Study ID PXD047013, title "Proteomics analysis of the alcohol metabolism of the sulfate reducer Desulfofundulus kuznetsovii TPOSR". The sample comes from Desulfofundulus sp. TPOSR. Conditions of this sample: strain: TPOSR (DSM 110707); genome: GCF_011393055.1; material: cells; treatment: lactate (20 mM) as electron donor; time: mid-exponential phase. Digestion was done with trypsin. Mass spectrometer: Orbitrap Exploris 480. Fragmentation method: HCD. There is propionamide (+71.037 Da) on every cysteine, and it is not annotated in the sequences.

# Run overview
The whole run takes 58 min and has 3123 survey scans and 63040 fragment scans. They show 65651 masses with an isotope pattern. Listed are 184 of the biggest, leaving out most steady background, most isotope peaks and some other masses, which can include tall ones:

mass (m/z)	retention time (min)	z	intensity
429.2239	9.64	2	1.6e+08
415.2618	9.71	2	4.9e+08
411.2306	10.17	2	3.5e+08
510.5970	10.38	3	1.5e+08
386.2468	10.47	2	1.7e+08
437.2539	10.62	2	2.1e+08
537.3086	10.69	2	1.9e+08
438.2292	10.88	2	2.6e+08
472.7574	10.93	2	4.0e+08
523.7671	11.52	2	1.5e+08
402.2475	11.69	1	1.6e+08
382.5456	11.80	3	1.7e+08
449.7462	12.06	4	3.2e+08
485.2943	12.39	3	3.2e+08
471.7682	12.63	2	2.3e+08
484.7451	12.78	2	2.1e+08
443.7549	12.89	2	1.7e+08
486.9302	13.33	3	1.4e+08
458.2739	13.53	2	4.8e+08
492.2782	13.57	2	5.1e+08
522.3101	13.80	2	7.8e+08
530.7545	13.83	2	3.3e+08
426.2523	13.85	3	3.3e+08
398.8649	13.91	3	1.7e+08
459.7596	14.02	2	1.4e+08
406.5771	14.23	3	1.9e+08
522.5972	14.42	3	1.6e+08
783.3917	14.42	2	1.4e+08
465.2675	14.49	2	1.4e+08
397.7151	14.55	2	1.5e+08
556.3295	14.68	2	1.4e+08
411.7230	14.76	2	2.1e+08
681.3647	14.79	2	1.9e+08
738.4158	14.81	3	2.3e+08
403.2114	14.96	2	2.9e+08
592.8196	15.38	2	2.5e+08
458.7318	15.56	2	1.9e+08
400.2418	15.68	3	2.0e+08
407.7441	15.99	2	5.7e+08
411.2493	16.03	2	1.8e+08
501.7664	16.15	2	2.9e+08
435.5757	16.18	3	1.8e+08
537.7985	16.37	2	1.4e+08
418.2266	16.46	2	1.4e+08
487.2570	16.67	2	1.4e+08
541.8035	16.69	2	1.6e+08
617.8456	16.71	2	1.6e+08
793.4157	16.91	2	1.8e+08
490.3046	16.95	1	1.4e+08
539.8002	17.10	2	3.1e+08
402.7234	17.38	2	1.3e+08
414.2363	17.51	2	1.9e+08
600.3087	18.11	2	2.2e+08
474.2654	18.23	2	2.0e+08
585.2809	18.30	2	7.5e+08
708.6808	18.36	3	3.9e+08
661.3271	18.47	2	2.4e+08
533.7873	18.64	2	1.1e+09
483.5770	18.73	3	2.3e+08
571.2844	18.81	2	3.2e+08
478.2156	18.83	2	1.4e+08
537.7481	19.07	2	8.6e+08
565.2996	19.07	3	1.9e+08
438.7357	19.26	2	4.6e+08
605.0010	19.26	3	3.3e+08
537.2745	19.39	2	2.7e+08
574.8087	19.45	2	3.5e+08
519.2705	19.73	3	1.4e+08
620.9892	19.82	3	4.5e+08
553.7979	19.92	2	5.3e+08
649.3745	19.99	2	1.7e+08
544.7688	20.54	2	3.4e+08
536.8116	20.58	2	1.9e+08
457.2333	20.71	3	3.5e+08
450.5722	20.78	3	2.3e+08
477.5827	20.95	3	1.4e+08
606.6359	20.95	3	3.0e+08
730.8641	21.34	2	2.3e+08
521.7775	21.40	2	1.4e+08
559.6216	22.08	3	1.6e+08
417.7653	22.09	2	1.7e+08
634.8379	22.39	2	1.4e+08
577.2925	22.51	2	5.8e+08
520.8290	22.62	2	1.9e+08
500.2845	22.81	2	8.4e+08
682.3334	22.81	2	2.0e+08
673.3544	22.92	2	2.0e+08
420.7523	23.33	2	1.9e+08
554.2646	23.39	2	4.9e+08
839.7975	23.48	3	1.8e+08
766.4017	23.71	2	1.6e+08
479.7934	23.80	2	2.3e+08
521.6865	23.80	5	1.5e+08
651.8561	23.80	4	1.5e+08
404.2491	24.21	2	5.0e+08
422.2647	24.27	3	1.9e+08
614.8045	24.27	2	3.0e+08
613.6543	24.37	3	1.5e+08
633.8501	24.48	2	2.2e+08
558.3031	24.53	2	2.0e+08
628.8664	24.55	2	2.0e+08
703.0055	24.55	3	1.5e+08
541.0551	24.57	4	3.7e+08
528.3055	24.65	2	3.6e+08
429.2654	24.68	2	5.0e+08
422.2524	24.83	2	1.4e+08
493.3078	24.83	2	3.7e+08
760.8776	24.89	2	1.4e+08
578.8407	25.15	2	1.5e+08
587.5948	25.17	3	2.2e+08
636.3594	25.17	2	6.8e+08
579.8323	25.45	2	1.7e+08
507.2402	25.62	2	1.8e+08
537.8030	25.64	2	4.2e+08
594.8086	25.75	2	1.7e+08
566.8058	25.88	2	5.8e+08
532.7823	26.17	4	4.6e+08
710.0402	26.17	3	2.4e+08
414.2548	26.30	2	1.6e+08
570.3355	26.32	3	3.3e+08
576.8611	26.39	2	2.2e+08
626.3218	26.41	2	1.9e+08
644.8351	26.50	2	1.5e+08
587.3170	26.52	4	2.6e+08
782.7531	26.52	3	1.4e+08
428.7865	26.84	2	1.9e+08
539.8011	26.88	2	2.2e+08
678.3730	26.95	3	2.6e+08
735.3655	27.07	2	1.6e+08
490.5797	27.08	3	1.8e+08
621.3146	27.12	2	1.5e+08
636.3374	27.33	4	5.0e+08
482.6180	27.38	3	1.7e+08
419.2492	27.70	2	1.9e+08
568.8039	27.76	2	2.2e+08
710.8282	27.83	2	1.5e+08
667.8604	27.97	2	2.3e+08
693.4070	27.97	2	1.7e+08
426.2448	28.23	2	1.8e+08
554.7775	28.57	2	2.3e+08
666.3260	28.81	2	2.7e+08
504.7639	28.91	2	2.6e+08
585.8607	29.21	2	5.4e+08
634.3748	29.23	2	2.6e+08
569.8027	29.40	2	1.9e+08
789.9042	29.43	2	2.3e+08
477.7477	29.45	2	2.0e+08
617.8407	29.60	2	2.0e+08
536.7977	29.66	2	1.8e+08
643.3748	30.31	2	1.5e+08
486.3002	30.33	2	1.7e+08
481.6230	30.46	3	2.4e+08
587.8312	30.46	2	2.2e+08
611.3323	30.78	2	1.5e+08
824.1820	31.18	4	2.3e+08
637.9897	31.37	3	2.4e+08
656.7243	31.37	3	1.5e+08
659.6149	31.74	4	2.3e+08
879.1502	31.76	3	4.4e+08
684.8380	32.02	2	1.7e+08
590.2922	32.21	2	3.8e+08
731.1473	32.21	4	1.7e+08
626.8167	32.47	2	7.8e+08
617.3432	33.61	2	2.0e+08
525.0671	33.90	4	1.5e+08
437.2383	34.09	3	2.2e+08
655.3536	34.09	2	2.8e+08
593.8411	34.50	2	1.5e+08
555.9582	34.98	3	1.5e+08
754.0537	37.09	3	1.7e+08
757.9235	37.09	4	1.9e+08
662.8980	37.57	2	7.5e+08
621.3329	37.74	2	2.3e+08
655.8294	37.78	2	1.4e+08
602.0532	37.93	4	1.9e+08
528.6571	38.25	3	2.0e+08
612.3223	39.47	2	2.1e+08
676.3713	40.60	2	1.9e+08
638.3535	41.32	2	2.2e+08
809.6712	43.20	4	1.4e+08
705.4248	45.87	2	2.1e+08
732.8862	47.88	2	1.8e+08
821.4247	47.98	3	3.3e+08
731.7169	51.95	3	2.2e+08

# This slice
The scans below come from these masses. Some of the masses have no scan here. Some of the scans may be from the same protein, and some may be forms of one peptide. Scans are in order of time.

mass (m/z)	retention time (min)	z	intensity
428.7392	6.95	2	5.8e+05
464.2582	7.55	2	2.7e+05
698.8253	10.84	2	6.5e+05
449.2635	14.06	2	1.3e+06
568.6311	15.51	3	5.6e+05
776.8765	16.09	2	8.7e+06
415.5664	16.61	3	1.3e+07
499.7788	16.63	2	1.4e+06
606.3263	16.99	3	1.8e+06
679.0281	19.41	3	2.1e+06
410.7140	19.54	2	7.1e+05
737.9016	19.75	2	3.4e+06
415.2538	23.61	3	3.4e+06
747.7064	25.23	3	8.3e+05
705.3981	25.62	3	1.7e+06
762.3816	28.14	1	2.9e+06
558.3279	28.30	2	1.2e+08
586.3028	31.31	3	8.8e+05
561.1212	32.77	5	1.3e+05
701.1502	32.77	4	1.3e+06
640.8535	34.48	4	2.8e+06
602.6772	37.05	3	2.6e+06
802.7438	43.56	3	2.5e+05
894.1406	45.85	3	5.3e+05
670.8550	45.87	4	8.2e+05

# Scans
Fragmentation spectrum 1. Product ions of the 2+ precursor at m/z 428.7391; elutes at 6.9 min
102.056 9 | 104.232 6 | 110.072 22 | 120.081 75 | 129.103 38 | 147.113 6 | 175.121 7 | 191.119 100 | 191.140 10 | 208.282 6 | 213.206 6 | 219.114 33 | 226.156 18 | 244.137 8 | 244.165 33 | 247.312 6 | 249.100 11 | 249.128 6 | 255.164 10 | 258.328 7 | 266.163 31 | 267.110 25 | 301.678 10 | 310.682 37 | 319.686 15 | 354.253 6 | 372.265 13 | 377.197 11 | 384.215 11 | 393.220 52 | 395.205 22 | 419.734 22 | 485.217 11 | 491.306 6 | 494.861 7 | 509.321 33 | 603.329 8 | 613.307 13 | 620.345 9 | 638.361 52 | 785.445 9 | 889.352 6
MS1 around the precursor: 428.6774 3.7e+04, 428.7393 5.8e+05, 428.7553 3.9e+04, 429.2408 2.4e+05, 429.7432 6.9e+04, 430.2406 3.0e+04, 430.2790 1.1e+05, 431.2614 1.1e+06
Ions assigned: [(147.11, "y1"), (244.17, "y2"), (372.27, "y3"), (509.32, "y4"), (255.16, "y4(2+)"), (638.36, "y5"), (319.69, "y5(2+)"), (785.45, "y6"), (393.22, "y6(2+)"), (219.11, "b2"), (485.22, "b4"), (613.31, "b5"), (129.10, "y1-18"), (226.16, "y2-18"), (354.25, "y3-18"), (620.35, "y5-18"), (310.68, "y5-18(2+)"), (384.22, "y6-18(2+)"), (191.12, "a2"), (419.73, "precursor-18(2+)"), (249.10, "internal EH-18"), (266.16, "internal HK"), (267.11, "internal EH"), (377.20, "internal EHK-18"), (395.21, "internal EHK"), (102.06, "immonium E"), (110.07, "immonium H"), (120.08, "immonium F")]
ID: AFEHKPK - firm, 99%
From: Serine hydroxymethyltransferase (glyA, A0A1M6HMU9, Desulfofundulus thermosubterraneus)

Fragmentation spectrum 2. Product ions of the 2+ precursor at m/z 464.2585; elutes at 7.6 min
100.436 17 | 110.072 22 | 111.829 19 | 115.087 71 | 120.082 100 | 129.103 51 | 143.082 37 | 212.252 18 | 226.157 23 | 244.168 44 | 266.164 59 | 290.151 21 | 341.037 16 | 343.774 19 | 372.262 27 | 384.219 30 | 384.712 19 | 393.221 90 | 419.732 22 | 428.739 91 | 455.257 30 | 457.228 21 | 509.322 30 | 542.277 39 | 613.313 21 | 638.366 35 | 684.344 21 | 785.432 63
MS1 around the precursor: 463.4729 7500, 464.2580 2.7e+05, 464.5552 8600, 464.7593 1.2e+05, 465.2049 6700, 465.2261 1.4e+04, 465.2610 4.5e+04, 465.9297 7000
Against scan 1, the neutral mass is about 71.04 Da heavier. Recurring here: that scan's y2, y3, y4, y5, y6 and y6(2+). Shifted by that mass: that scan's b2 to 290.15 (b3 here), b5 to 684.34 (b6 here).
Ions assigned: [(244.17, "y2"), (372.26, "y3"), (509.32, "y4"), (638.37, "y5"), (785.43, "y6"), (393.22, "y6(2+)"), (428.74, "y7(2+)"), (143.08, "b2"), (290.15, "b3"), (684.34, "b6"), (129.10, "y1-18"), (226.16, "y2-18"), (384.22, "y6-18(2+)"), (384.71, "y6-17(2+)"), (419.73, "y7-18(2+)"), (115.09, "a2"), (455.26, "precursor-18(2+)"), (266.16, "internal HK"), (542.28, "internal FEHK"), (110.07, "immonium H"), (120.08, "immonium F")]
ID: AAFEHKPK - firm, 99%
From: Serine hydroxymethyltransferase (glyA, A0A1M6HMU9, Desulfofundulus thermosubterraneus)

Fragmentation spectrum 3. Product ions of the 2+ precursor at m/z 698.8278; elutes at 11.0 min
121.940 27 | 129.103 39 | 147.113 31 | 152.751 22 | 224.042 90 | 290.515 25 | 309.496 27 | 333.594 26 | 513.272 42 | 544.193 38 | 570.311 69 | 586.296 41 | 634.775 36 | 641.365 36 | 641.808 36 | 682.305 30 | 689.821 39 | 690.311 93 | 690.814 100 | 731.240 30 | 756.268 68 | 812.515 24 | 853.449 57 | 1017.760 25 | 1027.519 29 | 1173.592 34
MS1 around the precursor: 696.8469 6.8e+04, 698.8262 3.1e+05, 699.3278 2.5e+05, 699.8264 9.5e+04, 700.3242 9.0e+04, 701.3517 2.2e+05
Ions assigned: none
ID: unidentified

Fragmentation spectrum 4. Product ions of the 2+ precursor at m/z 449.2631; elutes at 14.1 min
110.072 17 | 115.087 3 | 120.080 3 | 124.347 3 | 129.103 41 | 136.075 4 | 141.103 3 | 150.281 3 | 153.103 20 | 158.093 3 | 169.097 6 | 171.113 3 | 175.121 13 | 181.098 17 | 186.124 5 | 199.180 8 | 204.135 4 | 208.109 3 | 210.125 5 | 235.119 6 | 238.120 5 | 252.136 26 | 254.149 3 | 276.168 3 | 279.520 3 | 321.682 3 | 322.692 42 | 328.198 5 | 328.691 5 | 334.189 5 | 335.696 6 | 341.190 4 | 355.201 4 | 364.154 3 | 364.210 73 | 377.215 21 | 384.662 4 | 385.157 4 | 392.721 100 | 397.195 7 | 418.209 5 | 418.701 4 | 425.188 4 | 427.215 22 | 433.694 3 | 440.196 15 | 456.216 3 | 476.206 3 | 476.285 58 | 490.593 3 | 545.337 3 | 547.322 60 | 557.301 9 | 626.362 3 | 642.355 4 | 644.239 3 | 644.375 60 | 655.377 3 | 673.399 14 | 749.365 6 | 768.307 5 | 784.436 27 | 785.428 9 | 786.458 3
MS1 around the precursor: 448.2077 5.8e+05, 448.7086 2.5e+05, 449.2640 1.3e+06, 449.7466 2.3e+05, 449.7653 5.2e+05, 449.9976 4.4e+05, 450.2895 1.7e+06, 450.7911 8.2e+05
Ions assigned: [(175.12, "y1"), (276.17, "y2"), (377.22, "y3"), (476.29, "y4"), (547.32, "y5"), (644.38, "y6"), (322.69, "y6(2+)"), (364.21, "y7(2+)"), (784.44, "y8"), (392.72, "y8(2+)"), (171.11, "b2"), (254.15, "b3"), (158.09, "y1-17"), (626.36, "y6-18"), (355.20, "y7-18(2+)"), (153.10, "b2-18"), (141.10, "internal PA-28"), (169.10, "internal PA"), (181.10, "internal T(-h2o)P"), (238.12, "internal GT(-h2o)P"), (252.14, "internal T(-h2o)PA")]
ID: IGT(-h2o)PAVTTR - good, 90%
From: Serine hydroxymethyltransferase (glyA, A0A1M6HMU9, Desulfofundulus thermosubterraneus)

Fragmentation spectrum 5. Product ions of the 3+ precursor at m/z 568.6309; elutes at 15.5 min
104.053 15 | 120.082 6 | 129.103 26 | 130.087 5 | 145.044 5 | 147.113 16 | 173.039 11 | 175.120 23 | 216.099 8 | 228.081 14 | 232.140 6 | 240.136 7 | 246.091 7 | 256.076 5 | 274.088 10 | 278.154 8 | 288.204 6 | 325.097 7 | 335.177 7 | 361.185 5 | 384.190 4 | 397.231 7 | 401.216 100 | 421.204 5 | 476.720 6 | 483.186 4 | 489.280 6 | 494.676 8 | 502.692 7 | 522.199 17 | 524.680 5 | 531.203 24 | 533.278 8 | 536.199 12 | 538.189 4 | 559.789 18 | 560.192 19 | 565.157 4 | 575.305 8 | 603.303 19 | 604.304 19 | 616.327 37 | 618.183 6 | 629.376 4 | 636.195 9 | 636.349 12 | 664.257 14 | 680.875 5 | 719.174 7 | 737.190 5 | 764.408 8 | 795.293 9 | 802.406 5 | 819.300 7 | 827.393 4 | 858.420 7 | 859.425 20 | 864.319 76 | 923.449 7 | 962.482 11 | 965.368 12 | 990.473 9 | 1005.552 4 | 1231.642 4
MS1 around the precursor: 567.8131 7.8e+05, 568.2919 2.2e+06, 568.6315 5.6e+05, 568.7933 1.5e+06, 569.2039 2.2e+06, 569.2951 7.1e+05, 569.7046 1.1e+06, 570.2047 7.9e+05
Ions assigned: [(175.12, "y1"), (232.14, "y2"), (361.19, "y3"), (489.28, "y4"), (636.35, "y5"), (764.41, "y6"), (1005.55, "y9"), (1231.64, "y11"), (616.33, "y11(2+)"), (216.10, "b2"), (827.39, "b8"), (923.45, "b9-17"), (120.08, "immonium F")]
ID: TNEKPEGALQFKEGR - firm, 99%
From: Uncharacterized conserved protein, DUF169 family (SAMN02745219_02339, A0A1M6IIP1, Desulfofundulus thermosubterraneus)

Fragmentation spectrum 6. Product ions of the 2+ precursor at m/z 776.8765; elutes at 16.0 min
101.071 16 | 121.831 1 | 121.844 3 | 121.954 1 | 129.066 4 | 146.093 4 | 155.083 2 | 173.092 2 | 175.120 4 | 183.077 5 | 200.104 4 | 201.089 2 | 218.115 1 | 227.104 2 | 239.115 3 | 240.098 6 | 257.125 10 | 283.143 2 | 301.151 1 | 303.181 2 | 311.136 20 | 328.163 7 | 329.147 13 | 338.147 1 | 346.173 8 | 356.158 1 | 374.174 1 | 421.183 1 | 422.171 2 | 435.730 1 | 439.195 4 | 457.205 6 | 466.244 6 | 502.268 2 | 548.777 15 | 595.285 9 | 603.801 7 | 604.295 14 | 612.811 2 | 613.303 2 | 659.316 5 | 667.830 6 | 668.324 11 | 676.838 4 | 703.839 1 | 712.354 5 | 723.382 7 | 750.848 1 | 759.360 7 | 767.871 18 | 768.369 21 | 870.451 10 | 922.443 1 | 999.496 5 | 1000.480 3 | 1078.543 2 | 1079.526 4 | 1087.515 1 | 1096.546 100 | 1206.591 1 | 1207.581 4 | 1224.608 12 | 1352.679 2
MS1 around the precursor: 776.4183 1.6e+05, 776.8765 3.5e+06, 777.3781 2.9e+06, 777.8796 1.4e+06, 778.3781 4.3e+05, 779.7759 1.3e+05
Ions assigned: [(175.12, "y1"), (303.18, "y2"), (466.24, "y3"), (595.29, "y4"), (723.38, "y5"), (870.45, "y6"), (435.73, "y6(2+)"), (999.50, "y7"), (1096.55, "y8"), (548.78, "y8(2+)"), (1224.61, "y9"), (612.81, "y9(2+)"), (1352.68, "y10"), (676.84, "y10(2+)"), (712.35, "y11(2+)"), (201.09, "b2"), (329.15, "b3"), (457.21, "b4"), (1087.52, "b9"), (1078.54, "y8-18"), (1079.53, "y8-17"), (1206.59, "y9-18"), (1207.58, "y9-17"), (603.80, "y9-18(2+)"), (604.30, "y9-17(2+)"), (667.83, "y10-18(2+)"), (668.32, "y10-17(2+)"), (703.84, "y11-17(2+)"), (183.08, "b2-18"), (311.14, "b3-18"), (439.20, "b4-18"), (173.09, "a2"), (301.15, "a3"), (767.87, "precursor-18(2+)"), (768.37, "precursor-17(2+)"), (200.10, "internal AQ"), (227.10, "internal PE"), (257.13, "internal QQ"), (328.16, "internal AQQ"), (374.17, "internal PEF"), (502.27, "internal PEFK"), (101.07, "immonium Q")]
ID: EAQQPEFKEYQR - firm, 99%
From: Serine hydroxymethyltransferase (glyA, A0A1M6HMU9, Desulfofundulus thermosubterraneus)

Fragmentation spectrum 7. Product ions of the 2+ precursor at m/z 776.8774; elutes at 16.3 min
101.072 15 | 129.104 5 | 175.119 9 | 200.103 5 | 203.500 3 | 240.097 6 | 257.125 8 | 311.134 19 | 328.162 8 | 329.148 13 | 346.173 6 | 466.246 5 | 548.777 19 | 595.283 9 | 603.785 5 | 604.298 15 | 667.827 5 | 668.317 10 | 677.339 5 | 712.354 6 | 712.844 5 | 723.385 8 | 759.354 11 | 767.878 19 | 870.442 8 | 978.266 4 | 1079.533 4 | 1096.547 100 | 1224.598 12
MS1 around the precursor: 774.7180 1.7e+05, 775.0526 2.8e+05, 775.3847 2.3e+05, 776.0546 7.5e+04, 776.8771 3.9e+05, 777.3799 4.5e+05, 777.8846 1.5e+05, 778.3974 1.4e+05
The same precursor as scan 6 and at about the same time. The peaks in common include scan 6's y3, y4, y5, y6, y8, y8(2+), y9 and y11(2+).
Ions assigned: [(175.12, "y1"), (466.25, "y3"), (595.28, "y4"), (723.39, "y5"), (870.44, "y6"), (1096.55, "y8"), (548.78, "y8(2+)"), (1224.60, "y9"), (712.35, "y11(2+)"), (329.15, "b3"), (1079.53, "y8-17"), (604.30, "y9-17(2+)"), (667.83, "y10-18(2+)"), (668.32, "y10-17(2+)"), (311.13, "b3-18"), (767.88, "precursor-18(2+)"), (200.10, "internal AQ"), (257.13, "internal QQ"), (328.16, "internal AQQ"), (101.07, "immonium Q")]
ID: EAQQPEFKEYQR - firm, 99%
From: Serine hydroxymethyltransferase (glyA, A0A1M6HMU9, Desulfofundulus thermosubterraneus)

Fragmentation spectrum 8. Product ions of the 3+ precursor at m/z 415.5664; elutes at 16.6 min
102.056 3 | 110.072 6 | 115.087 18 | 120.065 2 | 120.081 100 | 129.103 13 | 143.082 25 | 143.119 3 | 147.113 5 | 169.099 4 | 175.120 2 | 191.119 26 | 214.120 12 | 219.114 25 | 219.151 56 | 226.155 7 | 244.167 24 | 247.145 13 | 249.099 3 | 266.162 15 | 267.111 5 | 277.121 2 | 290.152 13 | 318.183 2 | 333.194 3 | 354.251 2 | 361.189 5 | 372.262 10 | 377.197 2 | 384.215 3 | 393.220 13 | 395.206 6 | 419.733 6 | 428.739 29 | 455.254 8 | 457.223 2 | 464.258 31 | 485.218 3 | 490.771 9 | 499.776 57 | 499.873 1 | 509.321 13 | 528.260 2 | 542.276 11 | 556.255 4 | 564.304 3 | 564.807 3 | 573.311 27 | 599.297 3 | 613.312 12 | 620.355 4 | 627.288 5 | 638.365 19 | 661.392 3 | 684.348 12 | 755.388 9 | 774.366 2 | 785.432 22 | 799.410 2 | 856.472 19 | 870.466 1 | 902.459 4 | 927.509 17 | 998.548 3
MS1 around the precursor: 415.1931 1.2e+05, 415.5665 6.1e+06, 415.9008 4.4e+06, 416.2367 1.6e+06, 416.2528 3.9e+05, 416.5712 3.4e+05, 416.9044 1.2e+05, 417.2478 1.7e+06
Relative to scan 2, this peptide measures about 317.17 Da heavier. The peaks in common include scan 2's y2, y3, y4, y5, y6, y6(2+) and y7(2+).
Ions assigned: [(147.11, "y1"), (244.17, "y2"), (372.26, "y3"), (509.32, "y4"), (638.37, "y5"), (785.43, "y6"), (393.22, "y6(2+)"), (856.47, "y7"), (428.74, "y7(2+)"), (927.51, "y8"), (464.26, "y8(2+)"), (998.55, "y9"), (499.78, "y9(2+)"), (573.31, "y10(2+)"), (247.15, "b2"), (318.18, "b3"), (129.10, "y1-18"), (226.16, "y2-18"), (354.25, "y3-18"), (620.36, "y5-18"), (384.22, "y6-18(2+)"), (419.73, "y7-18(2+)"), (455.25, "y8-18(2+)"), (490.77, "y9-18(2+)"), (564.30, "y10-18(2+)"), (219.15, "a2"), (115.09, "internal AA-28"), (143.08, "internal AA"), (191.12, "internal FA-28"), (214.12, "internal AAA"), (219.11, "internal FA"), (249.10, "internal EH-18"), (266.16, "internal HK"), (267.11, "internal EH"), (277.12, "internal FE"), (290.15, "internal FAA"), (361.19, "internal FAAA"), (377.20, "internal EHK-18"), (395.21, "internal EHK"), (485.22, "internal AFEH"), (542.28, "internal FEHK"), (102.06, "immonium E"), (110.07, "immonium H"), (120.08, "immonium F"), (564.81, "y10-18(2+) isotope")]
ID: VFAAAFEHKPK - firm, 99%
From: Serine hydroxymethyltransferase (glyA, A0A1M6HMU9, Desulfofundulus thermosubterraneus)

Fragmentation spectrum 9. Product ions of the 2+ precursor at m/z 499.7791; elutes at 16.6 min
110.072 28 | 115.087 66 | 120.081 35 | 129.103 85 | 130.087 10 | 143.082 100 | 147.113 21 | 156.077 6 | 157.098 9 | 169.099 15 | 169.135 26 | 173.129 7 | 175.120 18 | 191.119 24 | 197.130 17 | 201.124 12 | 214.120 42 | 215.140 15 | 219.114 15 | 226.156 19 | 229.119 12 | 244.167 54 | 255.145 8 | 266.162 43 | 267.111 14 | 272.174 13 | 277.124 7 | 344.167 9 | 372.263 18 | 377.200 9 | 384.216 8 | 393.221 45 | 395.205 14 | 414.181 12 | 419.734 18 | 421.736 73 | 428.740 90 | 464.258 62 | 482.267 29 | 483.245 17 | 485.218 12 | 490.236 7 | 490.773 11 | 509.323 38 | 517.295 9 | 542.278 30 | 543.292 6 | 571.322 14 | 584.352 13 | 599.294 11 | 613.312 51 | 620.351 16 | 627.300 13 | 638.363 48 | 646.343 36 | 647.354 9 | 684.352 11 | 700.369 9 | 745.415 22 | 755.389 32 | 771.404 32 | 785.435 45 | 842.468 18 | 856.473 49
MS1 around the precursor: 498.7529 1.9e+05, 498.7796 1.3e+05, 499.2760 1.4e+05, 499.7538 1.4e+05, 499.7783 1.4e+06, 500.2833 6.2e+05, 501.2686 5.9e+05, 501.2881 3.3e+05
Relative to scan 2, this peptide measures about 71.04 Da heavier. Recurring here: that scan's b2, y2, y3, y4, y5, y6, y6(2+) and y7(2+). Shifted by that mass: scan 2's b6 to 755.39 (b7 here).
Ions assigned: [(147.11, "y1"), (244.17, "y2"), (372.26, "y3"), (509.32, "y4"), (638.36, "y5"), (785.44, "y6"), (393.22, "y6(2+)"), (856.47, "y7"), (428.74, "y7(2+)"), (464.26, "y8(2+)"), (143.08, "b2"), (214.12, "b3"), (490.24, "b5"), (755.39, "b7"), (129.10, "y1-18"), (130.09, "y1-17"), (226.16, "y2-18"), (620.35, "y5-18"), (384.22, "y6-18(2+)"), (419.73, "y7-18(2+)"), (115.09, "a2"), (490.77, "precursor-18(2+)"), (191.12, "internal AF-28"), (219.11, "internal AF"), (266.16, "internal HK"), (267.11, "internal EH"), (395.21, "internal EHK"), (414.18, "internal FEH"), (485.22, "internal AFEH"), (542.28, "internal FEHK"), (110.07, "immonium H"), (120.08, "immonium F")]
ID: AAAFEHKPK - firm, 99%
From: Serine hydroxymethyltransferase (glyA, A0A1M6HMU9, Desulfofundulus thermosubterraneus)

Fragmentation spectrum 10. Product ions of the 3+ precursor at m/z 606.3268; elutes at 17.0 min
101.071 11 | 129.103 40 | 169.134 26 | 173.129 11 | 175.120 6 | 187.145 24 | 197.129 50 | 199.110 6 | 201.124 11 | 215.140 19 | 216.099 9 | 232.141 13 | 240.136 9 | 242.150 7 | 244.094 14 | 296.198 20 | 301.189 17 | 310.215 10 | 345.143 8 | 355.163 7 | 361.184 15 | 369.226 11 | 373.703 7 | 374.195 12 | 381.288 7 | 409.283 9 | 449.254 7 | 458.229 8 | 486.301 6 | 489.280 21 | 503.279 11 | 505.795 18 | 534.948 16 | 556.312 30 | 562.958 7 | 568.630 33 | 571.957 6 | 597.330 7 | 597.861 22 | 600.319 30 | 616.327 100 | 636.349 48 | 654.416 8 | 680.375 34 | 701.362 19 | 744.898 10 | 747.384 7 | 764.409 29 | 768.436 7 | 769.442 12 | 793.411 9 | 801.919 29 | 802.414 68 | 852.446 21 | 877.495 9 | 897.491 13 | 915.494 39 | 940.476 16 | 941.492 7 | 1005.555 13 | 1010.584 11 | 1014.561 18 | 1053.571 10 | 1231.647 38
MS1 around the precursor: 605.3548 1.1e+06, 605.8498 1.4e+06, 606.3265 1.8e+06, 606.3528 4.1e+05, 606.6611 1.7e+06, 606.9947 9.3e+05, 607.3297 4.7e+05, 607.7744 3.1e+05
Compared with scan 5, the neutral mass is about 113.09 Da heavier. The peaks in common include scan 5's y2, y3, y4, y5, y6, y9, y11 and y11(2+). Shifted by that mass: scan 5's b8 to 940.48 (b9 here).
Ions assigned: [(175.12, "y1"), (232.14, "y2"), (361.18, "y3"), (489.28, "y4"), (636.35, "y5"), (764.41, "y6"), (877.50, "y7"), (1005.56, "y9"), (503.28, "y9(2+)"), (1231.65, "y11"), (616.33, "y11(2+)"), (680.38, "y12(2+)"), (744.90, "y13(2+)"), (801.92, "y14(2+)"), (534.95, "y14(3+)"), (852.45, "y15(2+)"), (568.63, "y15(3+)"), (215.14, "b2"), (458.23, "b4"), (940.48, "b9"), (1053.57, "b10"), (793.41, "b14(2+)"), (747.38, "y6-17"), (373.70, "y6-18(2+)"), (374.20, "y6-17(2+)"), (197.13, "b2-18"), (187.15, "a2"), (301.19, "a3"), (600.32, "precursor-18(3+)"), (216.10, "internal TN"), (242.15, "internal LQ"), (244.09, "internal NE"), (345.14, "internal TNE"), (355.16, "internal PEGA"), (101.07, "immonium Q")]
ID: LTNEKPEGALQFKEGR - firm, 99%
From: Uncharacterized conserved protein, DUF169 family (SAMN02745219_02339, A0A1M6IIP1, Desulfofundulus thermosubterraneus)

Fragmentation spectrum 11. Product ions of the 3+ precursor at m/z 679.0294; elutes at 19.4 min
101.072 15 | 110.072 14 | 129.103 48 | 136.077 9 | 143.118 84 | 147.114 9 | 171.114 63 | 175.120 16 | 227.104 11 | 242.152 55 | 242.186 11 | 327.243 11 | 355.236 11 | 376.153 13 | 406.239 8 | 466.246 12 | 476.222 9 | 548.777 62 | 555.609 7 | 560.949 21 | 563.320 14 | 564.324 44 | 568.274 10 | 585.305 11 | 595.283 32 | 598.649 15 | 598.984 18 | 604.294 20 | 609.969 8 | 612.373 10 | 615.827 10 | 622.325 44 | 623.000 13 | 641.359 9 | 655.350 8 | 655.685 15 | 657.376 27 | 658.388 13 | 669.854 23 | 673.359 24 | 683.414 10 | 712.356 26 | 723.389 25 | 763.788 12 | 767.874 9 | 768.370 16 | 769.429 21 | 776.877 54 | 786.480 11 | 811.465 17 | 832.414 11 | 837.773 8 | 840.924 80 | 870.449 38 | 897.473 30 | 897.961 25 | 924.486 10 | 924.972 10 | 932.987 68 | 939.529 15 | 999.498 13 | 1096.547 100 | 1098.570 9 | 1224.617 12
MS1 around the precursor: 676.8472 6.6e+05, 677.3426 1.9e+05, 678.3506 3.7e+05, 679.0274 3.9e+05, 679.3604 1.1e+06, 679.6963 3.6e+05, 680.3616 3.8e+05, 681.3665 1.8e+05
Compared with scan 7, this peptide measures about 482.33 Da heavier. The peaks in common include scan 7's y3, y4, y5, y6, y8, y8(2+), y9 and y11(2+). Shifted by that mass: scan 7's b3 to 811.47 (b8 here).
Ions assigned: [(175.12, "y1"), (466.25, "y3"), (595.28, "y4"), (723.39, "y5"), (870.45, "y6"), (999.50, "y7"), (1096.55, "y8"), (548.78, "y8(2+)"), (1224.62, "y9"), (712.36, "y11(2+)"), (776.88, "y12(2+)"), (840.92, "y13(2+)"), (897.47, "y14(2+)"), (598.65, "y14(3+)"), (932.99, "y15(2+)"), (622.33, "y15(3+)"), (655.35, "y16(3+)"), (171.11, "b2"), (242.15, "b3"), (355.24, "b4"), (612.37, "b6"), (683.41, "b7"), (811.47, "b8"), (406.24, "b8(2+)"), (939.53, "b9"), (604.29, "y9-17(2+)"), (767.87, "y12-18(2+)"), (768.37, "y12-17(2+)"), (832.41, "y13-17(2+)"), (924.49, "y15-17(2+)"), (143.12, "a2"), (327.24, "a4"), (673.36, "precursor-17(3+)"), (227.10, "internal PE"), (242.19, "internal LK"), (101.07, "immonium Q"), (136.08, "immonium Y"), (598.98, "y14(3+) isotope"), (655.69, "y16(3+) isotope")]
ID: AVALKEAQQPEFKEYQR - firm, 99%
From: Serine hydroxymethyltransferase (glyA, A0A1M6HMU9, Desulfofundulus thermosubterraneus)

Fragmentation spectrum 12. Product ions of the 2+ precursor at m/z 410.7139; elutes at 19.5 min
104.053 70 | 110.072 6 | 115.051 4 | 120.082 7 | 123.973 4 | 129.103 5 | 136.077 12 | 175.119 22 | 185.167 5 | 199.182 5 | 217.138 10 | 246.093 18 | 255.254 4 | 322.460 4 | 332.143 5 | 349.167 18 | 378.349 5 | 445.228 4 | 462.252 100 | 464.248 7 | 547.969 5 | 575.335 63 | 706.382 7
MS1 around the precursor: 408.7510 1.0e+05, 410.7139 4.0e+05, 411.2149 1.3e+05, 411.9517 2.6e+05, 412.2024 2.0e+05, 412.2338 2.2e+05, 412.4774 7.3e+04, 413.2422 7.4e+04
Ions assigned: [(175.12, "y1"), (349.17, "y2"), (462.25, "y3"), (575.34, "y4"), (706.38, "y5"), (115.05, "b2"), (246.09, "b3"), (332.14, "y2-17"), (445.23, "y3-17"), (104.05, "immonium M")]
ID: GGMILCR - firm, 99%
From: Serine hydroxymethyltransferase (glyA, A0A1M6HMU9, Desulfofundulus thermosubterraneus)

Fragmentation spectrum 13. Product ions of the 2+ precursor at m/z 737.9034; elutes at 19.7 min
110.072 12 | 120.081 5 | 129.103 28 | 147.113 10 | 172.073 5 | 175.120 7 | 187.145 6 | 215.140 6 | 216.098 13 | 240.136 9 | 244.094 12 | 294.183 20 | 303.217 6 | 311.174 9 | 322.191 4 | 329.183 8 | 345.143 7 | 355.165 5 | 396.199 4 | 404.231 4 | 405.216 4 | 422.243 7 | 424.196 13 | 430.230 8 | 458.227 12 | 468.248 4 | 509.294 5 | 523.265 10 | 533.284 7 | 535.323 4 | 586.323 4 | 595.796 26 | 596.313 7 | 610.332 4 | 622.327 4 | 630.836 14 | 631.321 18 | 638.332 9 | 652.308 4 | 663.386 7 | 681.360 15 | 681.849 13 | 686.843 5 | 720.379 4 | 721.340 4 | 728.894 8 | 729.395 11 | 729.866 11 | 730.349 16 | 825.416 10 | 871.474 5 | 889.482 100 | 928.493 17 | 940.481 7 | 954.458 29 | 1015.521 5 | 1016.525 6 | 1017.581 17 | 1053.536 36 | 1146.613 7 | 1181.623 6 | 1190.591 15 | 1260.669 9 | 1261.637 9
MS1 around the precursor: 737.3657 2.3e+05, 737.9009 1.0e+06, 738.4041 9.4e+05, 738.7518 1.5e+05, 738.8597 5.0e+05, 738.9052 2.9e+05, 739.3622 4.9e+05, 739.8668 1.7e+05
Relative to scan 10, this peptide measures about 342.17 Da lighter. Shared peaks include that scan's b2, b4 and b9. Moved by the same mass: scan 10's y4 to 147.11 (y1 here), y5 to 294.18 (y2 here), y6 to 422.24 (y3 here), y7 to 535.32 (y4 here), y9 to 663.39 (y6 here).
Ions assigned: [(147.11, "y1"), (294.18, "y2"), (422.24, "y3"), (535.32, "y4"), (663.39, "y6"), (889.48, "y8"), (1017.58, "y9"), (509.29, "y9(2+)"), (1146.61, "y10"), (1260.67, "y11"), (630.84, "y11(2+)"), (681.36, "y12(2+)"), (215.14, "b2"), (329.18, "b3"), (458.23, "b4"), (586.32, "b5"), (940.48, "b9"), (1181.62, "b11"), (129.10, "y1-18"), (404.23, "y3-18"), (405.22, "y3-17"), (871.47, "y8-18"), (622.33, "y11-17(2+)"), (311.17, "b3-18"), (187.15, "a2"), (430.23, "a4"), (728.89, "precursor-18(2+)"), (729.40, "precursor-17(2+)"), (216.10, "internal TN"), (244.09, "internal NE"), (345.14, "internal TNE"), (355.17, "internal PEGA"), (468.25, "internal PEGAL"), (120.08, "immonium F")]
ID: LTNEKPEGALQFK - firm, 99%
From: Uncharacterized conserved protein, DUF169 family (SAMN02745219_02339, A0A1M6IIP1, Desulfofundulus thermosubterraneus)

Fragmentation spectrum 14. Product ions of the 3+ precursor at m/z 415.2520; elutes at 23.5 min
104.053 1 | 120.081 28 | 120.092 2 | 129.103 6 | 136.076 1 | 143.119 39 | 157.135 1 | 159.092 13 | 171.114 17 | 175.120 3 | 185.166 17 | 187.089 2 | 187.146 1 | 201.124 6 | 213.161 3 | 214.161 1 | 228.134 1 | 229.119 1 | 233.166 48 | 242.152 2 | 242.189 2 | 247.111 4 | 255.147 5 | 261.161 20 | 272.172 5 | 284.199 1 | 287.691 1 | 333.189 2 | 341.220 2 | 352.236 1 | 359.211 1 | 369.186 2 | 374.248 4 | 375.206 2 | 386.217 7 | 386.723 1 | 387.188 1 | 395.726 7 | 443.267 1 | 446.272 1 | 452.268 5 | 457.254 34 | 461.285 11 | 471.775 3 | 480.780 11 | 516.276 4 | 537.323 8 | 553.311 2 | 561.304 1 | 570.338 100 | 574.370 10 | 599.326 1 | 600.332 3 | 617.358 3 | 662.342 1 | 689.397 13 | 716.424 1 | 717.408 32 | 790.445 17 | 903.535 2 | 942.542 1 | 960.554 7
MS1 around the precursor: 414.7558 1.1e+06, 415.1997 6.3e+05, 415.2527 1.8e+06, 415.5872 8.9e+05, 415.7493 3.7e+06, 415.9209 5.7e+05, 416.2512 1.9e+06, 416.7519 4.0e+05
Ions assigned: [(461.29, "y4"), (574.37, "y5"), (287.69, "y5(2+)"), (689.40, "y6"), (790.45, "y7"), (395.73, "y7(2+)"), (903.54, "y8"), (452.27, "y8(2+)"), (960.55, "y9"), (480.78, "y9(2+)"), (537.32, "y10(2+)"), (171.11, "b2"), (284.20, "b3"), (341.22, "b4"), (129.10, "y1-18"), (386.72, "y7-18(2+)"), (942.54, "y9-18"), (471.78, "y9-18(2+)"), (143.12, "a2"), (387.19, "internal GLTD")]
ID: AVIGLTDISARK - firm, 99%
From: Uncharacterized conserved protein, DUF169 family (SAMN02745219_02339, A0A1M6IIP1, Desulfofundulus thermosubterraneus)

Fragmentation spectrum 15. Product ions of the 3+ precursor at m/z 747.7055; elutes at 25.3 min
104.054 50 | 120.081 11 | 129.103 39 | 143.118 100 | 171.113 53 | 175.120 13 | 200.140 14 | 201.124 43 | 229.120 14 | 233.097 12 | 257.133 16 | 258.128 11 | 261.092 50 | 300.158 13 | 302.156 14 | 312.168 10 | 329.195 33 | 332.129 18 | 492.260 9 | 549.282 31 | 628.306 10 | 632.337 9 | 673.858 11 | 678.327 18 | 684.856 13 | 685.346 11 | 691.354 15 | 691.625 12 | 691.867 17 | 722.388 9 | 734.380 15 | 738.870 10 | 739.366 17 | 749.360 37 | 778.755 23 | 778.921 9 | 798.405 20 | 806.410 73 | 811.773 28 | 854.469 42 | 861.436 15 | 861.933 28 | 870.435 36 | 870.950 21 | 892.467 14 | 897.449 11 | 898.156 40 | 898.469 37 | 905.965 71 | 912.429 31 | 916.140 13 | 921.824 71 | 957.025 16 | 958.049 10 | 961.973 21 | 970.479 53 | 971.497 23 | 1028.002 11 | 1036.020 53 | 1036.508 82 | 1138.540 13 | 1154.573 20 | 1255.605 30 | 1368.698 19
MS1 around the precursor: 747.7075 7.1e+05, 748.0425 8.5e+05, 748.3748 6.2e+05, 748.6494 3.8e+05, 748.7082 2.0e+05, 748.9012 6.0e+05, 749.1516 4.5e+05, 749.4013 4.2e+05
Ions assigned: [(175.12, "y1"), (329.20, "y3"), (492.26, "y4"), (549.28, "y5"), (678.33, "y6"), (749.36, "y7"), (912.43, "y8"), (1154.57, "y10"), (1255.61, "y11"), (628.31, "y11(2+)"), (1368.70, "y12"), (684.86, "y12(2+)"), (734.38, "y13(2+)"), (806.41, "y15(2+)"), (870.44, "y16(2+)"), (905.97, "y17(2+)"), (970.48, "y18(2+)"), (1036.02, "y19(2+)"), (171.11, "b2"), (302.16, "b3"), (312.17, "y3-17"), (861.44, "y16-18(2+)"), (861.93, "y16-17(2+)"), (897.45, "y17-17(2+)"), (961.97, "y18-17(2+)"), (143.12, "a2"), (233.10, "internal ME-28"), (261.09, "internal ME"), (332.13, "internal MEA"), (104.05, "immonium M")]
ID: AVMEAQGSVLTNKYAEGYPGR - firm, 99%
From: Serine hydroxymethyltransferase (glyA, A0A1M6HMU9, Desulfofundulus thermosubterraneus)

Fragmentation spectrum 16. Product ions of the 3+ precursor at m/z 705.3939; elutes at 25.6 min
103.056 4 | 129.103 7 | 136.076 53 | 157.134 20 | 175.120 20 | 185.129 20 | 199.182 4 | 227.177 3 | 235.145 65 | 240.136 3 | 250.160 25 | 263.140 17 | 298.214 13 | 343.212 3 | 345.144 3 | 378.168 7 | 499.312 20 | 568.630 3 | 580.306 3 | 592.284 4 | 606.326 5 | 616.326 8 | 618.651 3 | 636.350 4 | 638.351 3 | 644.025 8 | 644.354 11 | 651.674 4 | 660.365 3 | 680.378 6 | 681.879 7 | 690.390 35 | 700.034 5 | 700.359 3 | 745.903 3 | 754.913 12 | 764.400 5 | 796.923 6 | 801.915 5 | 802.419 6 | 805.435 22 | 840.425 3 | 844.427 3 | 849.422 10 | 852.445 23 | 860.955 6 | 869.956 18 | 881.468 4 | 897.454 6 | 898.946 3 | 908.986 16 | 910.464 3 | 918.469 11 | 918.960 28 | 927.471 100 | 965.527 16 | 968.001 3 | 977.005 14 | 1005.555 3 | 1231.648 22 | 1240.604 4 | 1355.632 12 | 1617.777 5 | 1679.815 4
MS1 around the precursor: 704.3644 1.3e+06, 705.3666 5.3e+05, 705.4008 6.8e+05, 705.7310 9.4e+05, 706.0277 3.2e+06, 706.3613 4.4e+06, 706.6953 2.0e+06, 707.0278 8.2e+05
Against scan 10, this peptide measures about 297.20 Da heavier. Shared peaks include scan 10's y1, y5, y9, y11, y11(2+), y12(2+), y14(2+) and y15(2+).
Ions assigned: [(175.12, "y1"), (636.35, "y5"), (1005.56, "y9"), (1231.65, "y11"), (616.33, "y11(2+)"), (680.38, "y12(2+)"), (801.92, "y14(2+)"), (852.45, "y15(2+)"), (908.99, "y16(2+)"), (606.33, "y16(3+)"), (965.53, "y17(2+)"), (644.03, "y17(3+)"), (185.13, "b2"), (298.21, "b3"), (157.13, "a2"), (345.14, "internal TNE"), (644.35, "y17(3+) isotope"), (802.42, "y14(2+) isotope")]
ID: AILLTNEKPEGALQFKEGR - firm, 99%
From: Uncharacterized conserved protein, DUF169 family (SAMN02745219_02339, A0A1M6IIP1, Desulfofundulus thermosubterraneus)

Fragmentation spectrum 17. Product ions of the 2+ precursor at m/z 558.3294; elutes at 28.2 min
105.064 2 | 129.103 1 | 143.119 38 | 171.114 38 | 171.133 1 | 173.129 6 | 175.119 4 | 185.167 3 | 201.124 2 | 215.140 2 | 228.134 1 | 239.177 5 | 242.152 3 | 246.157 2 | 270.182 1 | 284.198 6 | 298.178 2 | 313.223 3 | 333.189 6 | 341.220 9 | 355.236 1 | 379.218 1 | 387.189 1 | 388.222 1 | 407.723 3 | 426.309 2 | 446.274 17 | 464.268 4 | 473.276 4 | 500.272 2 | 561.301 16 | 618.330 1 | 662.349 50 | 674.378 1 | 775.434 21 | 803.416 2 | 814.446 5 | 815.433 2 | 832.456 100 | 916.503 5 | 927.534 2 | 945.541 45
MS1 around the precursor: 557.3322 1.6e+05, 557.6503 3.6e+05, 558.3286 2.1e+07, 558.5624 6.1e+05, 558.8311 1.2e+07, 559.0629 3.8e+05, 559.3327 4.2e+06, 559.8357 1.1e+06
Compared with scan 14, this peptide measures about 128.09 Da lighter. The peaks in common include that scan's b2, b3 and b4. Shifted by that mass: that scan's y4 to 333.19 (y3 here), y5 to 446.27 (y4 here), y6 to 561.30 (y5 here), y7 to 662.35 (y6 here), y8 to 775.43 (y7 here).
Ions assigned: [(175.12, "y1"), (246.16, "y2"), (333.19, "y3"), (446.27, "y4"), (561.30, "y5"), (662.35, "y6"), (775.43, "y7"), (388.22, "y7(2+)"), (832.46, "y8"), (945.54, "y9"), (473.28, "y9(2+)"), (171.11, "b2"), (284.20, "b3"), (341.22, "b4"), (379.22, "y7-18(2+)"), (814.45, "y8-18"), (815.43, "y8-17"), (407.72, "y8-18(2+)"), (927.53, "y9-18"), (464.27, "y9-18(2+)"), (143.12, "a2"), (313.22, "a4"), (173.13, "internal IS-28"), (201.12, "internal IS"), (215.14, "internal LT"), (270.18, "internal VIG"), (387.19, "internal GLTD")]
ID: AVIGLTDISAR - firm, 99%
From: Uncharacterized conserved protein, DUF169 family (SAMN02745219_02339, A0A1M6IIP1, Desulfofundulus thermosubterraneus)

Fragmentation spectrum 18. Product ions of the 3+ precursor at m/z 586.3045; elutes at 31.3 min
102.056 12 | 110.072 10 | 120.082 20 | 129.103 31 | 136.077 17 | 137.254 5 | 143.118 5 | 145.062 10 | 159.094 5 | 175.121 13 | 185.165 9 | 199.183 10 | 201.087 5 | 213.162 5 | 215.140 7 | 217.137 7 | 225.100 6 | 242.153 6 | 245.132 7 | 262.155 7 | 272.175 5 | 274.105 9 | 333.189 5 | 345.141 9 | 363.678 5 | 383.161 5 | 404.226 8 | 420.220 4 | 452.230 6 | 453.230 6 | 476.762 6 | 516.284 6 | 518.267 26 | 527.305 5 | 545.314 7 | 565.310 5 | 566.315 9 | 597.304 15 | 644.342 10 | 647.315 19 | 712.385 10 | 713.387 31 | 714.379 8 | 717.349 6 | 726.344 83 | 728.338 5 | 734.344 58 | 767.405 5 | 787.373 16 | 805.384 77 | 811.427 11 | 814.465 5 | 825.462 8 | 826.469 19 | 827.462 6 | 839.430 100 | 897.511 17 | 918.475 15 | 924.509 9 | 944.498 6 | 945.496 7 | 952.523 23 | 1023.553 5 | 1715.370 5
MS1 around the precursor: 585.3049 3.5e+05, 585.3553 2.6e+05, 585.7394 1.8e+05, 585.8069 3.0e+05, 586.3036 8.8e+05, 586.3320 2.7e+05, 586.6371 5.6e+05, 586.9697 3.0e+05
Ions assigned: [(175.12, "y1"), (262.16, "y2"), (333.19, "y3"), (404.23, "y4"), (518.27, "y5"), (647.32, "y6"), (734.34, "y7"), (805.38, "y8"), (918.48, "y9"), (516.28, "y10(2+)"), (597.30, "b5"), (726.34, "b6"), (363.68, "b6(2+)"), (839.43, "b7"), (420.22, "b7(2+)"), (952.52, "b8"), (476.76, "b8(2+)"), (1023.55, "b9"), (787.37, "y8-18"), (215.14, "internal TL"), (102.06, "immonium E")]
ID: (pyro)-QRDTLELIASENAASR - firm, 99%
From: Serine hydroxymethyltransferase (glyA, A0A1M6HMU9, Desulfofundulus thermosubterraneus)

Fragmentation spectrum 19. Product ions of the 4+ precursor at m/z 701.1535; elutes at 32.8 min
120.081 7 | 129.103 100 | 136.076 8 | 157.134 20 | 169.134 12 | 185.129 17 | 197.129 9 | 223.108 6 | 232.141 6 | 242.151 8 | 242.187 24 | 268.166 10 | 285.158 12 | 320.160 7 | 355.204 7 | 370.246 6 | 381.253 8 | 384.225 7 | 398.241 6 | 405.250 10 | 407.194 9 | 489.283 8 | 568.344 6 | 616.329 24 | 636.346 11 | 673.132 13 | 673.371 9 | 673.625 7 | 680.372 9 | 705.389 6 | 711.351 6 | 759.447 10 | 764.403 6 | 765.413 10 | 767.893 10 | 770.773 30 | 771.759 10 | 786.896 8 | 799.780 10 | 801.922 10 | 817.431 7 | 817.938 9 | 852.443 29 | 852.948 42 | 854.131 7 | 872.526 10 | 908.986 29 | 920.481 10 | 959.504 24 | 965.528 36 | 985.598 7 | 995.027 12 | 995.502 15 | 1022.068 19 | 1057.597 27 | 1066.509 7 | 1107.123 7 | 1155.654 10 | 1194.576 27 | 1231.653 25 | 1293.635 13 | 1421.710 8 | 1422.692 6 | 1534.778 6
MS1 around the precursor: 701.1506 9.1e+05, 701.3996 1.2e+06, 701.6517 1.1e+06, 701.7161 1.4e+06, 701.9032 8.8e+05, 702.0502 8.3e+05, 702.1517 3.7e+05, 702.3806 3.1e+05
Compared with scan 16, this peptide measures about 687.43 Da heavier. Recurring here: that scan's y5, y11, y11(2+), y12(2+), y14(2+), y15(2+), y16(2+) and y17(2+).
Ions assigned: [(232.14, "y2"), (489.28, "y4"), (636.35, "y5"), (764.40, "y6"), (1231.65, "y11"), (616.33, "y11(2+)"), (680.37, "y12(2+)"), (801.92, "y14(2+)"), (852.44, "y15(2+)"), (908.99, "y16(2+)"), (965.53, "y17(2+)"), (1022.07, "y18(2+)"), (1057.60, "y19(2+)"), (705.39, "y19(3+)"), (1107.12, "y20(2+)"), (1155.65, "y21(2+)"), (770.77, "y21(3+)"), (799.78, "y22(3+)"), (854.13, "y23(3+)"), (242.19, "b2"), (405.25, "b3"), (759.45, "b7"), (872.53, "b8"), (985.60, "b9"), (771.76, "b21(3+)"), (169.13, "internal PV-28"), (197.13, "internal PV"), (268.17, "internal PVA"), (381.25, "internal PVAI"), (120.08, "immonium F"), (136.08, "immonium Y"), (852.95, "y15(2+) isotope")]
ID: LKYSPVAILLTNEKPEGALQFKEGR - good, 90%
From: Uncharacterized conserved protein, DUF169 family (SAMN02745219_02339, A0A1M6IIP1, Desulfofundulus thermosubterraneus)
Another precursor seems to contribute: LAGGVAVIQVGAATETEMKEK (3+), giving b2 185.13, b3 242.15, b5 398.24, b7 568.34, y9 1066.51, y11 1194.58, y12 1293.64, y14 1534.78

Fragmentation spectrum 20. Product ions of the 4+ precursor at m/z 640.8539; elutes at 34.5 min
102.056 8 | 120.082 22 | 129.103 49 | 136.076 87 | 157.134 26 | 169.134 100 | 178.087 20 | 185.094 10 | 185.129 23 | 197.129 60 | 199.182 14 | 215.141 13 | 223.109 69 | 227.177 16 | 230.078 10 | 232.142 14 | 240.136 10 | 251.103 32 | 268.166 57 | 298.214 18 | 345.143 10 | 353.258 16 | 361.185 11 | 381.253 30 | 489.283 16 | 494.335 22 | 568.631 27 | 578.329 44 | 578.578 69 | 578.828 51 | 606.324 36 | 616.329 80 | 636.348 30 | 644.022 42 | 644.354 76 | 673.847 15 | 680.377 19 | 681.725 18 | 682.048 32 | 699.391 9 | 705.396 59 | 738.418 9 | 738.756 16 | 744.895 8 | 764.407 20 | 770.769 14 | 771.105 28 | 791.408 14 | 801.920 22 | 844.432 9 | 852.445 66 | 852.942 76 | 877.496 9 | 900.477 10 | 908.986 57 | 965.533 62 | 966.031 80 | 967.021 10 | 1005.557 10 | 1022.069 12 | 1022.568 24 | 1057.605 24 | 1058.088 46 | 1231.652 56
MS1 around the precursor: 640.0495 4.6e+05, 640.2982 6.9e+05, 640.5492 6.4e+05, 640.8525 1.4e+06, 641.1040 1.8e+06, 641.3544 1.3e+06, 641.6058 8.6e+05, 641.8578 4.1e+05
Against scan 19, the neutral mass is about 241.20 Da lighter. Shared peaks include that scan's y12(2+), y14(2+), y15(2+), y16(2+), y17(2+), y18(2+), y19(3+) and y21(3+).
Ions assigned: [(232.14, "y2"), (361.19, "y3"), (489.28, "y4"), (636.35, "y5"), (764.41, "y6"), (877.50, "y7"), (1005.56, "y9"), (1231.65, "y11"), (616.33, "y11(2+)"), (680.38, "y12(2+)"), (744.90, "y13(2+)"), (801.92, "y14(2+)"), (852.45, "y15(2+)"), (568.63, "y15(3+)"), (908.99, "y16(2+)"), (606.32, "y16(3+)"), (965.53, "y17(2+)"), (644.02, "y17(3+)"), (1022.07, "y18(2+)"), (705.40, "y19(3+)"), (738.42, "y20(3+)"), (770.77, "y21(3+)"), (578.33, "y21(4+)"), (251.10, "b2"), (900.48, "y16-17(2+)"), (223.11, "a2"), (157.13, "internal AI-28"), (169.13, "internal PV-28"), (185.09, "internal SP"), (185.13, "internal AI"), (197.13, "internal PV"), (199.18, "internal IL-28"), (215.14, "internal LT"), (227.18, "internal IL"), (268.17, "internal PVA"), (298.21, "internal AIL"), (345.14, "internal TNE"), (381.25, "internal PVAI"), (494.34, "internal PVAIL"), (102.06, "immonium E"), (120.08, "immonium F"), (136.08, "immonium Y"), (578.58, "y21(4+) isotope"), (578.83, "y21(4+) 2nd isotope"), (644.35, "y17(3+) isotope"), (738.76, "y20(3+) isotope"), (771.11, "y21(3+) isotope"), (852.94, "y15(2+) isotope"), (966.03, "y17(2+) isotope"), (1022.57, "y18(2+) isotope")]
ID: YSPVAILLTNEKPEGALQFKEGR - firm, 99%
From: Uncharacterized conserved protein, DUF169 family (SAMN02745219_02339, A0A1M6IIP1, Desulfofundulus thermosubterraneus)

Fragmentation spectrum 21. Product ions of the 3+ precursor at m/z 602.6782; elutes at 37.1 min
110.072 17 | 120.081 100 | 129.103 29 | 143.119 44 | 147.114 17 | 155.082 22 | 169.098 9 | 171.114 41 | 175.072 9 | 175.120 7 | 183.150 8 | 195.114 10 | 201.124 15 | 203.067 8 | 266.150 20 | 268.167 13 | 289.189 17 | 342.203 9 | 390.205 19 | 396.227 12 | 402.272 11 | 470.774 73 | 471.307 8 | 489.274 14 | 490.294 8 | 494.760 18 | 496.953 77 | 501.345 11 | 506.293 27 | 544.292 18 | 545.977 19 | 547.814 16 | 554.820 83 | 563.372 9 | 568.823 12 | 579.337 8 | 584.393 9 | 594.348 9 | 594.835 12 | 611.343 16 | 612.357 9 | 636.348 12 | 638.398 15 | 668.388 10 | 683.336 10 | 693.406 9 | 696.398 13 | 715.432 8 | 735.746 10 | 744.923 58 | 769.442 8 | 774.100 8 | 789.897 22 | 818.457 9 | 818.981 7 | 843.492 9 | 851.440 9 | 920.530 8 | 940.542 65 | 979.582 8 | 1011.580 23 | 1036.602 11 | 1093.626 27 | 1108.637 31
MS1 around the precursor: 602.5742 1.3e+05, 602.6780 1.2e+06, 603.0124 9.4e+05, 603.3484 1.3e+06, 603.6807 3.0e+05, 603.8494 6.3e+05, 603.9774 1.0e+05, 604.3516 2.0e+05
Ions assigned: [(147.11, "y1"), (289.19, "y3"), (402.27, "y4"), (501.35, "y5"), (638.40, "y6"), (769.44, "y7"), (979.58, "y9"), (490.29, "y9(2+)"), (1036.60, "y10"), (1093.63, "y11"), (611.34, "y12(2+)"), (696.40, "y14(2+)"), (744.92, "y15(2+)"), (496.95, "y15(3+)"), (818.46, "y16(2+)"), (545.98, "y16(3+)"), (171.11, "b2"), (129.10, "y1-18"), (201.12, "y2-17"), (143.12, "a2"), (268.17, "internal PGI"), (396.23, "internal PGIQ"), (110.07, "immonium H"), (120.08, "immonium F")]
ID: AVFPGIQGGPLMHVIAAK - firm, 99%
From: Serine hydroxymethyltransferase (glyA, A0A1M6HMU9, Desulfofundulus thermosubterraneus)

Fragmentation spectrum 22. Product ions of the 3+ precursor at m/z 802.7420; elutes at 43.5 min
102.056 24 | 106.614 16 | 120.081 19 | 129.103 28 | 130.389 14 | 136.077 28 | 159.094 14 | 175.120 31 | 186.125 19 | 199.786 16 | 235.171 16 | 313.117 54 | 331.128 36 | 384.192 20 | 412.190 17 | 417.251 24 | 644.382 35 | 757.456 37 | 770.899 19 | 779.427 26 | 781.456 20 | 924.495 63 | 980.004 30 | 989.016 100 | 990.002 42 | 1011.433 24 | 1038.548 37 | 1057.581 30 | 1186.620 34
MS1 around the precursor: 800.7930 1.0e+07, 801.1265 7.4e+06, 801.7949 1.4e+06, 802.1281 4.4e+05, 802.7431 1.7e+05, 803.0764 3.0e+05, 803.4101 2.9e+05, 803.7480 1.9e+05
Ions assigned: [(175.12, "y1"), (417.25, "y3"), (644.38, "y5"), (757.46, "y6"), (1057.58, "y8"), (1186.62, "y9"), (924.50, "y15(2+)"), (989.02, "y16(2+)"), (1038.55, "y17(2+)"), (331.13, "b3"), (980.00, "y16-18(2+)"), (313.12, "b3-18"), (412.19, "b4-18"), (102.06, "a1"), (120.08, "immonium F"), (159.09, "immonium W")]
ID: ESNVEGSFLEKENWLQVLER - good, 90%
From: Uncharacterized conserved protein, DUF169 family (SAMN02745219_02339, A0A1M6IIP1, Desulfofundulus thermosubterraneus)

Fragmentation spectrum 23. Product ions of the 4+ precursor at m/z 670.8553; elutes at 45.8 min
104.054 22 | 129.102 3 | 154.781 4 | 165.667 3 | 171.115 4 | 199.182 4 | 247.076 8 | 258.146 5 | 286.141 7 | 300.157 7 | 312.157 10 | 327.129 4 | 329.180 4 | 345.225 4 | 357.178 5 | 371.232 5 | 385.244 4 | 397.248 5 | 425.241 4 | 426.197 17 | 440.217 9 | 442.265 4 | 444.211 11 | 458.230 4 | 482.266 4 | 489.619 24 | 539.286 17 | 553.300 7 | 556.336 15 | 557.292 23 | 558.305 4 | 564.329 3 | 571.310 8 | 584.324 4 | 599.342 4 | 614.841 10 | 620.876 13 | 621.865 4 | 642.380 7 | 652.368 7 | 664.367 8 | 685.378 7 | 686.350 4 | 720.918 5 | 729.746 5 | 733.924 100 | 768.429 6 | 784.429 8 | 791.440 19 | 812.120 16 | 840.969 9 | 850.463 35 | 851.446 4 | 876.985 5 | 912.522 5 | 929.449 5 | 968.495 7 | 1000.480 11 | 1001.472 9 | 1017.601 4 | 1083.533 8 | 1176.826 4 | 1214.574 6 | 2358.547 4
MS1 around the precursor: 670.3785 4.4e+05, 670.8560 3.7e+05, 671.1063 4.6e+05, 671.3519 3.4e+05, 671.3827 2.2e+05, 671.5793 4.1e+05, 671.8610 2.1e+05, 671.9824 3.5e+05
Ions assigned: [(345.23, "y3"), (564.33, "y10(2+)"), (620.88, "y11(2+)"), (733.92, "y13(2+)"), (489.62, "y13(3+)"), (791.44, "y14(2+)"), (840.97, "y15(2+)"), (768.43, "y21(3+)"), (812.12, "y22(3+)"), (850.46, "y23(3+)"), (247.08, "b2"), (929.45, "b8"), (1000.48, "b9"), (1214.57, "b11"), (171.12, "internal AV"), (286.14, "internal AVD"), (300.16, "internal ELG"), (312.16, "internal VDP"), (357.18, "internal AAVD"), (104.05, "immonium M")]
ID: MDMNRPLAAVDPEIARAIELELGR - good, 90%
From: Serine hydroxymethyltransferase (glyA, A0A1M6HMU9, Desulfofundulus thermosubterraneus)

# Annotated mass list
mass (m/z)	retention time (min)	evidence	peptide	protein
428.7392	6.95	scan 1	AFEHKPK	glyA
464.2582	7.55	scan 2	AAFEHKPK	glyA
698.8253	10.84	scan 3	unassigned	-
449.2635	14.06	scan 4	IGT(-h2o)PAVTTR	glyA
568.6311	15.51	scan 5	TNEKPEGALQFKEGR	Uncharacterized conserved protein, DUF169 family (A0A1M6IIP1)
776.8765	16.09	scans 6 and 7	EAQQPEFKEYQR	glyA
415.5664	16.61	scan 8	VFAAAFEHKPK	glyA
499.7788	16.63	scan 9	AAAFEHKPK	glyA
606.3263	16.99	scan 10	LTNEKPEGALQFKEGR	Uncharacterized conserved protein, DUF169 family (A0A1M6IIP1)
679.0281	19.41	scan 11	AVALKEAQQPEFKEYQR	glyA
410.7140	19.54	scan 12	GGMILCR	glyA
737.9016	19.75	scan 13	LTNEKPEGALQFK	Uncharacterized conserved protein, DUF169 family (A0A1M6IIP1)
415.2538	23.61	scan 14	AVIGLTDISARK	Uncharacterized conserved protein, DUF169 family (A0A1M6IIP1)
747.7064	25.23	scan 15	AVMEAQGSVLTNKYAEGYPGR	glyA
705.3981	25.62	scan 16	AILLTNEKPEGALQFKEGR	Uncharacterized conserved protein, DUF169 family (A0A1M6IIP1)
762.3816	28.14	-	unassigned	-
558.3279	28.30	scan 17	AVIGLTDISAR	Uncharacterized conserved protein, DUF169 family (A0A1M6IIP1)
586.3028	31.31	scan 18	(pyro)-QRDTLELIASENAASR	glyA
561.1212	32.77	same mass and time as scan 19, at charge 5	LKYSPVAILLTNEKPEGALQFKEGR	Uncharacterized conserved protein, DUF169 family (A0A1M6IIP1)
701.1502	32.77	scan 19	LKYSPVAILLTNEKPEGALQFKEGR	Uncharacterized conserved protein, DUF169 family (A0A1M6IIP1)
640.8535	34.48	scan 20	YSPVAILLTNEKPEGALQFKEGR	Uncharacterized conserved protein, DUF169 family (A0A1M6IIP1)
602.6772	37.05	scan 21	AVFPGIQGGPLMHVIAAK	glyA
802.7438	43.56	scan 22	ESNVEGSFLEKENWLQVLER	Uncharacterized conserved protein, DUF169 family (A0A1M6IIP1)
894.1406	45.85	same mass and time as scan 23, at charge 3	MDMNRPLAAVDPEIARAIELELGR	glyA
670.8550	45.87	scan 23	MDMNRPLAAVDPEIARAIELELGR	glyA

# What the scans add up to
- Scans 1, 2, 4, 6, 7, 8, 9, 11, 12, 15, 18, 21 and 23: 12 peptides of Serine hydroxymethyltransferase (glyA, A0A1M6HMU9, Desulfofundulus thermosubterraneus). These scans cover residues 1-61, 158-168, 236-242, 252-286 and 361-369 of its 413 residues.
- Scans 5, 10, 13, 14, 16, 17, 19, 20 and 22: 9 peptides of Uncharacterized conserved protein, DUF169 family (SAMN02745219_02339, A0A1M6IIP1, Desulfofundulus thermosubterraneus). These scans cover residues 11-35, 207-218 and 238-257 of its 264 residues.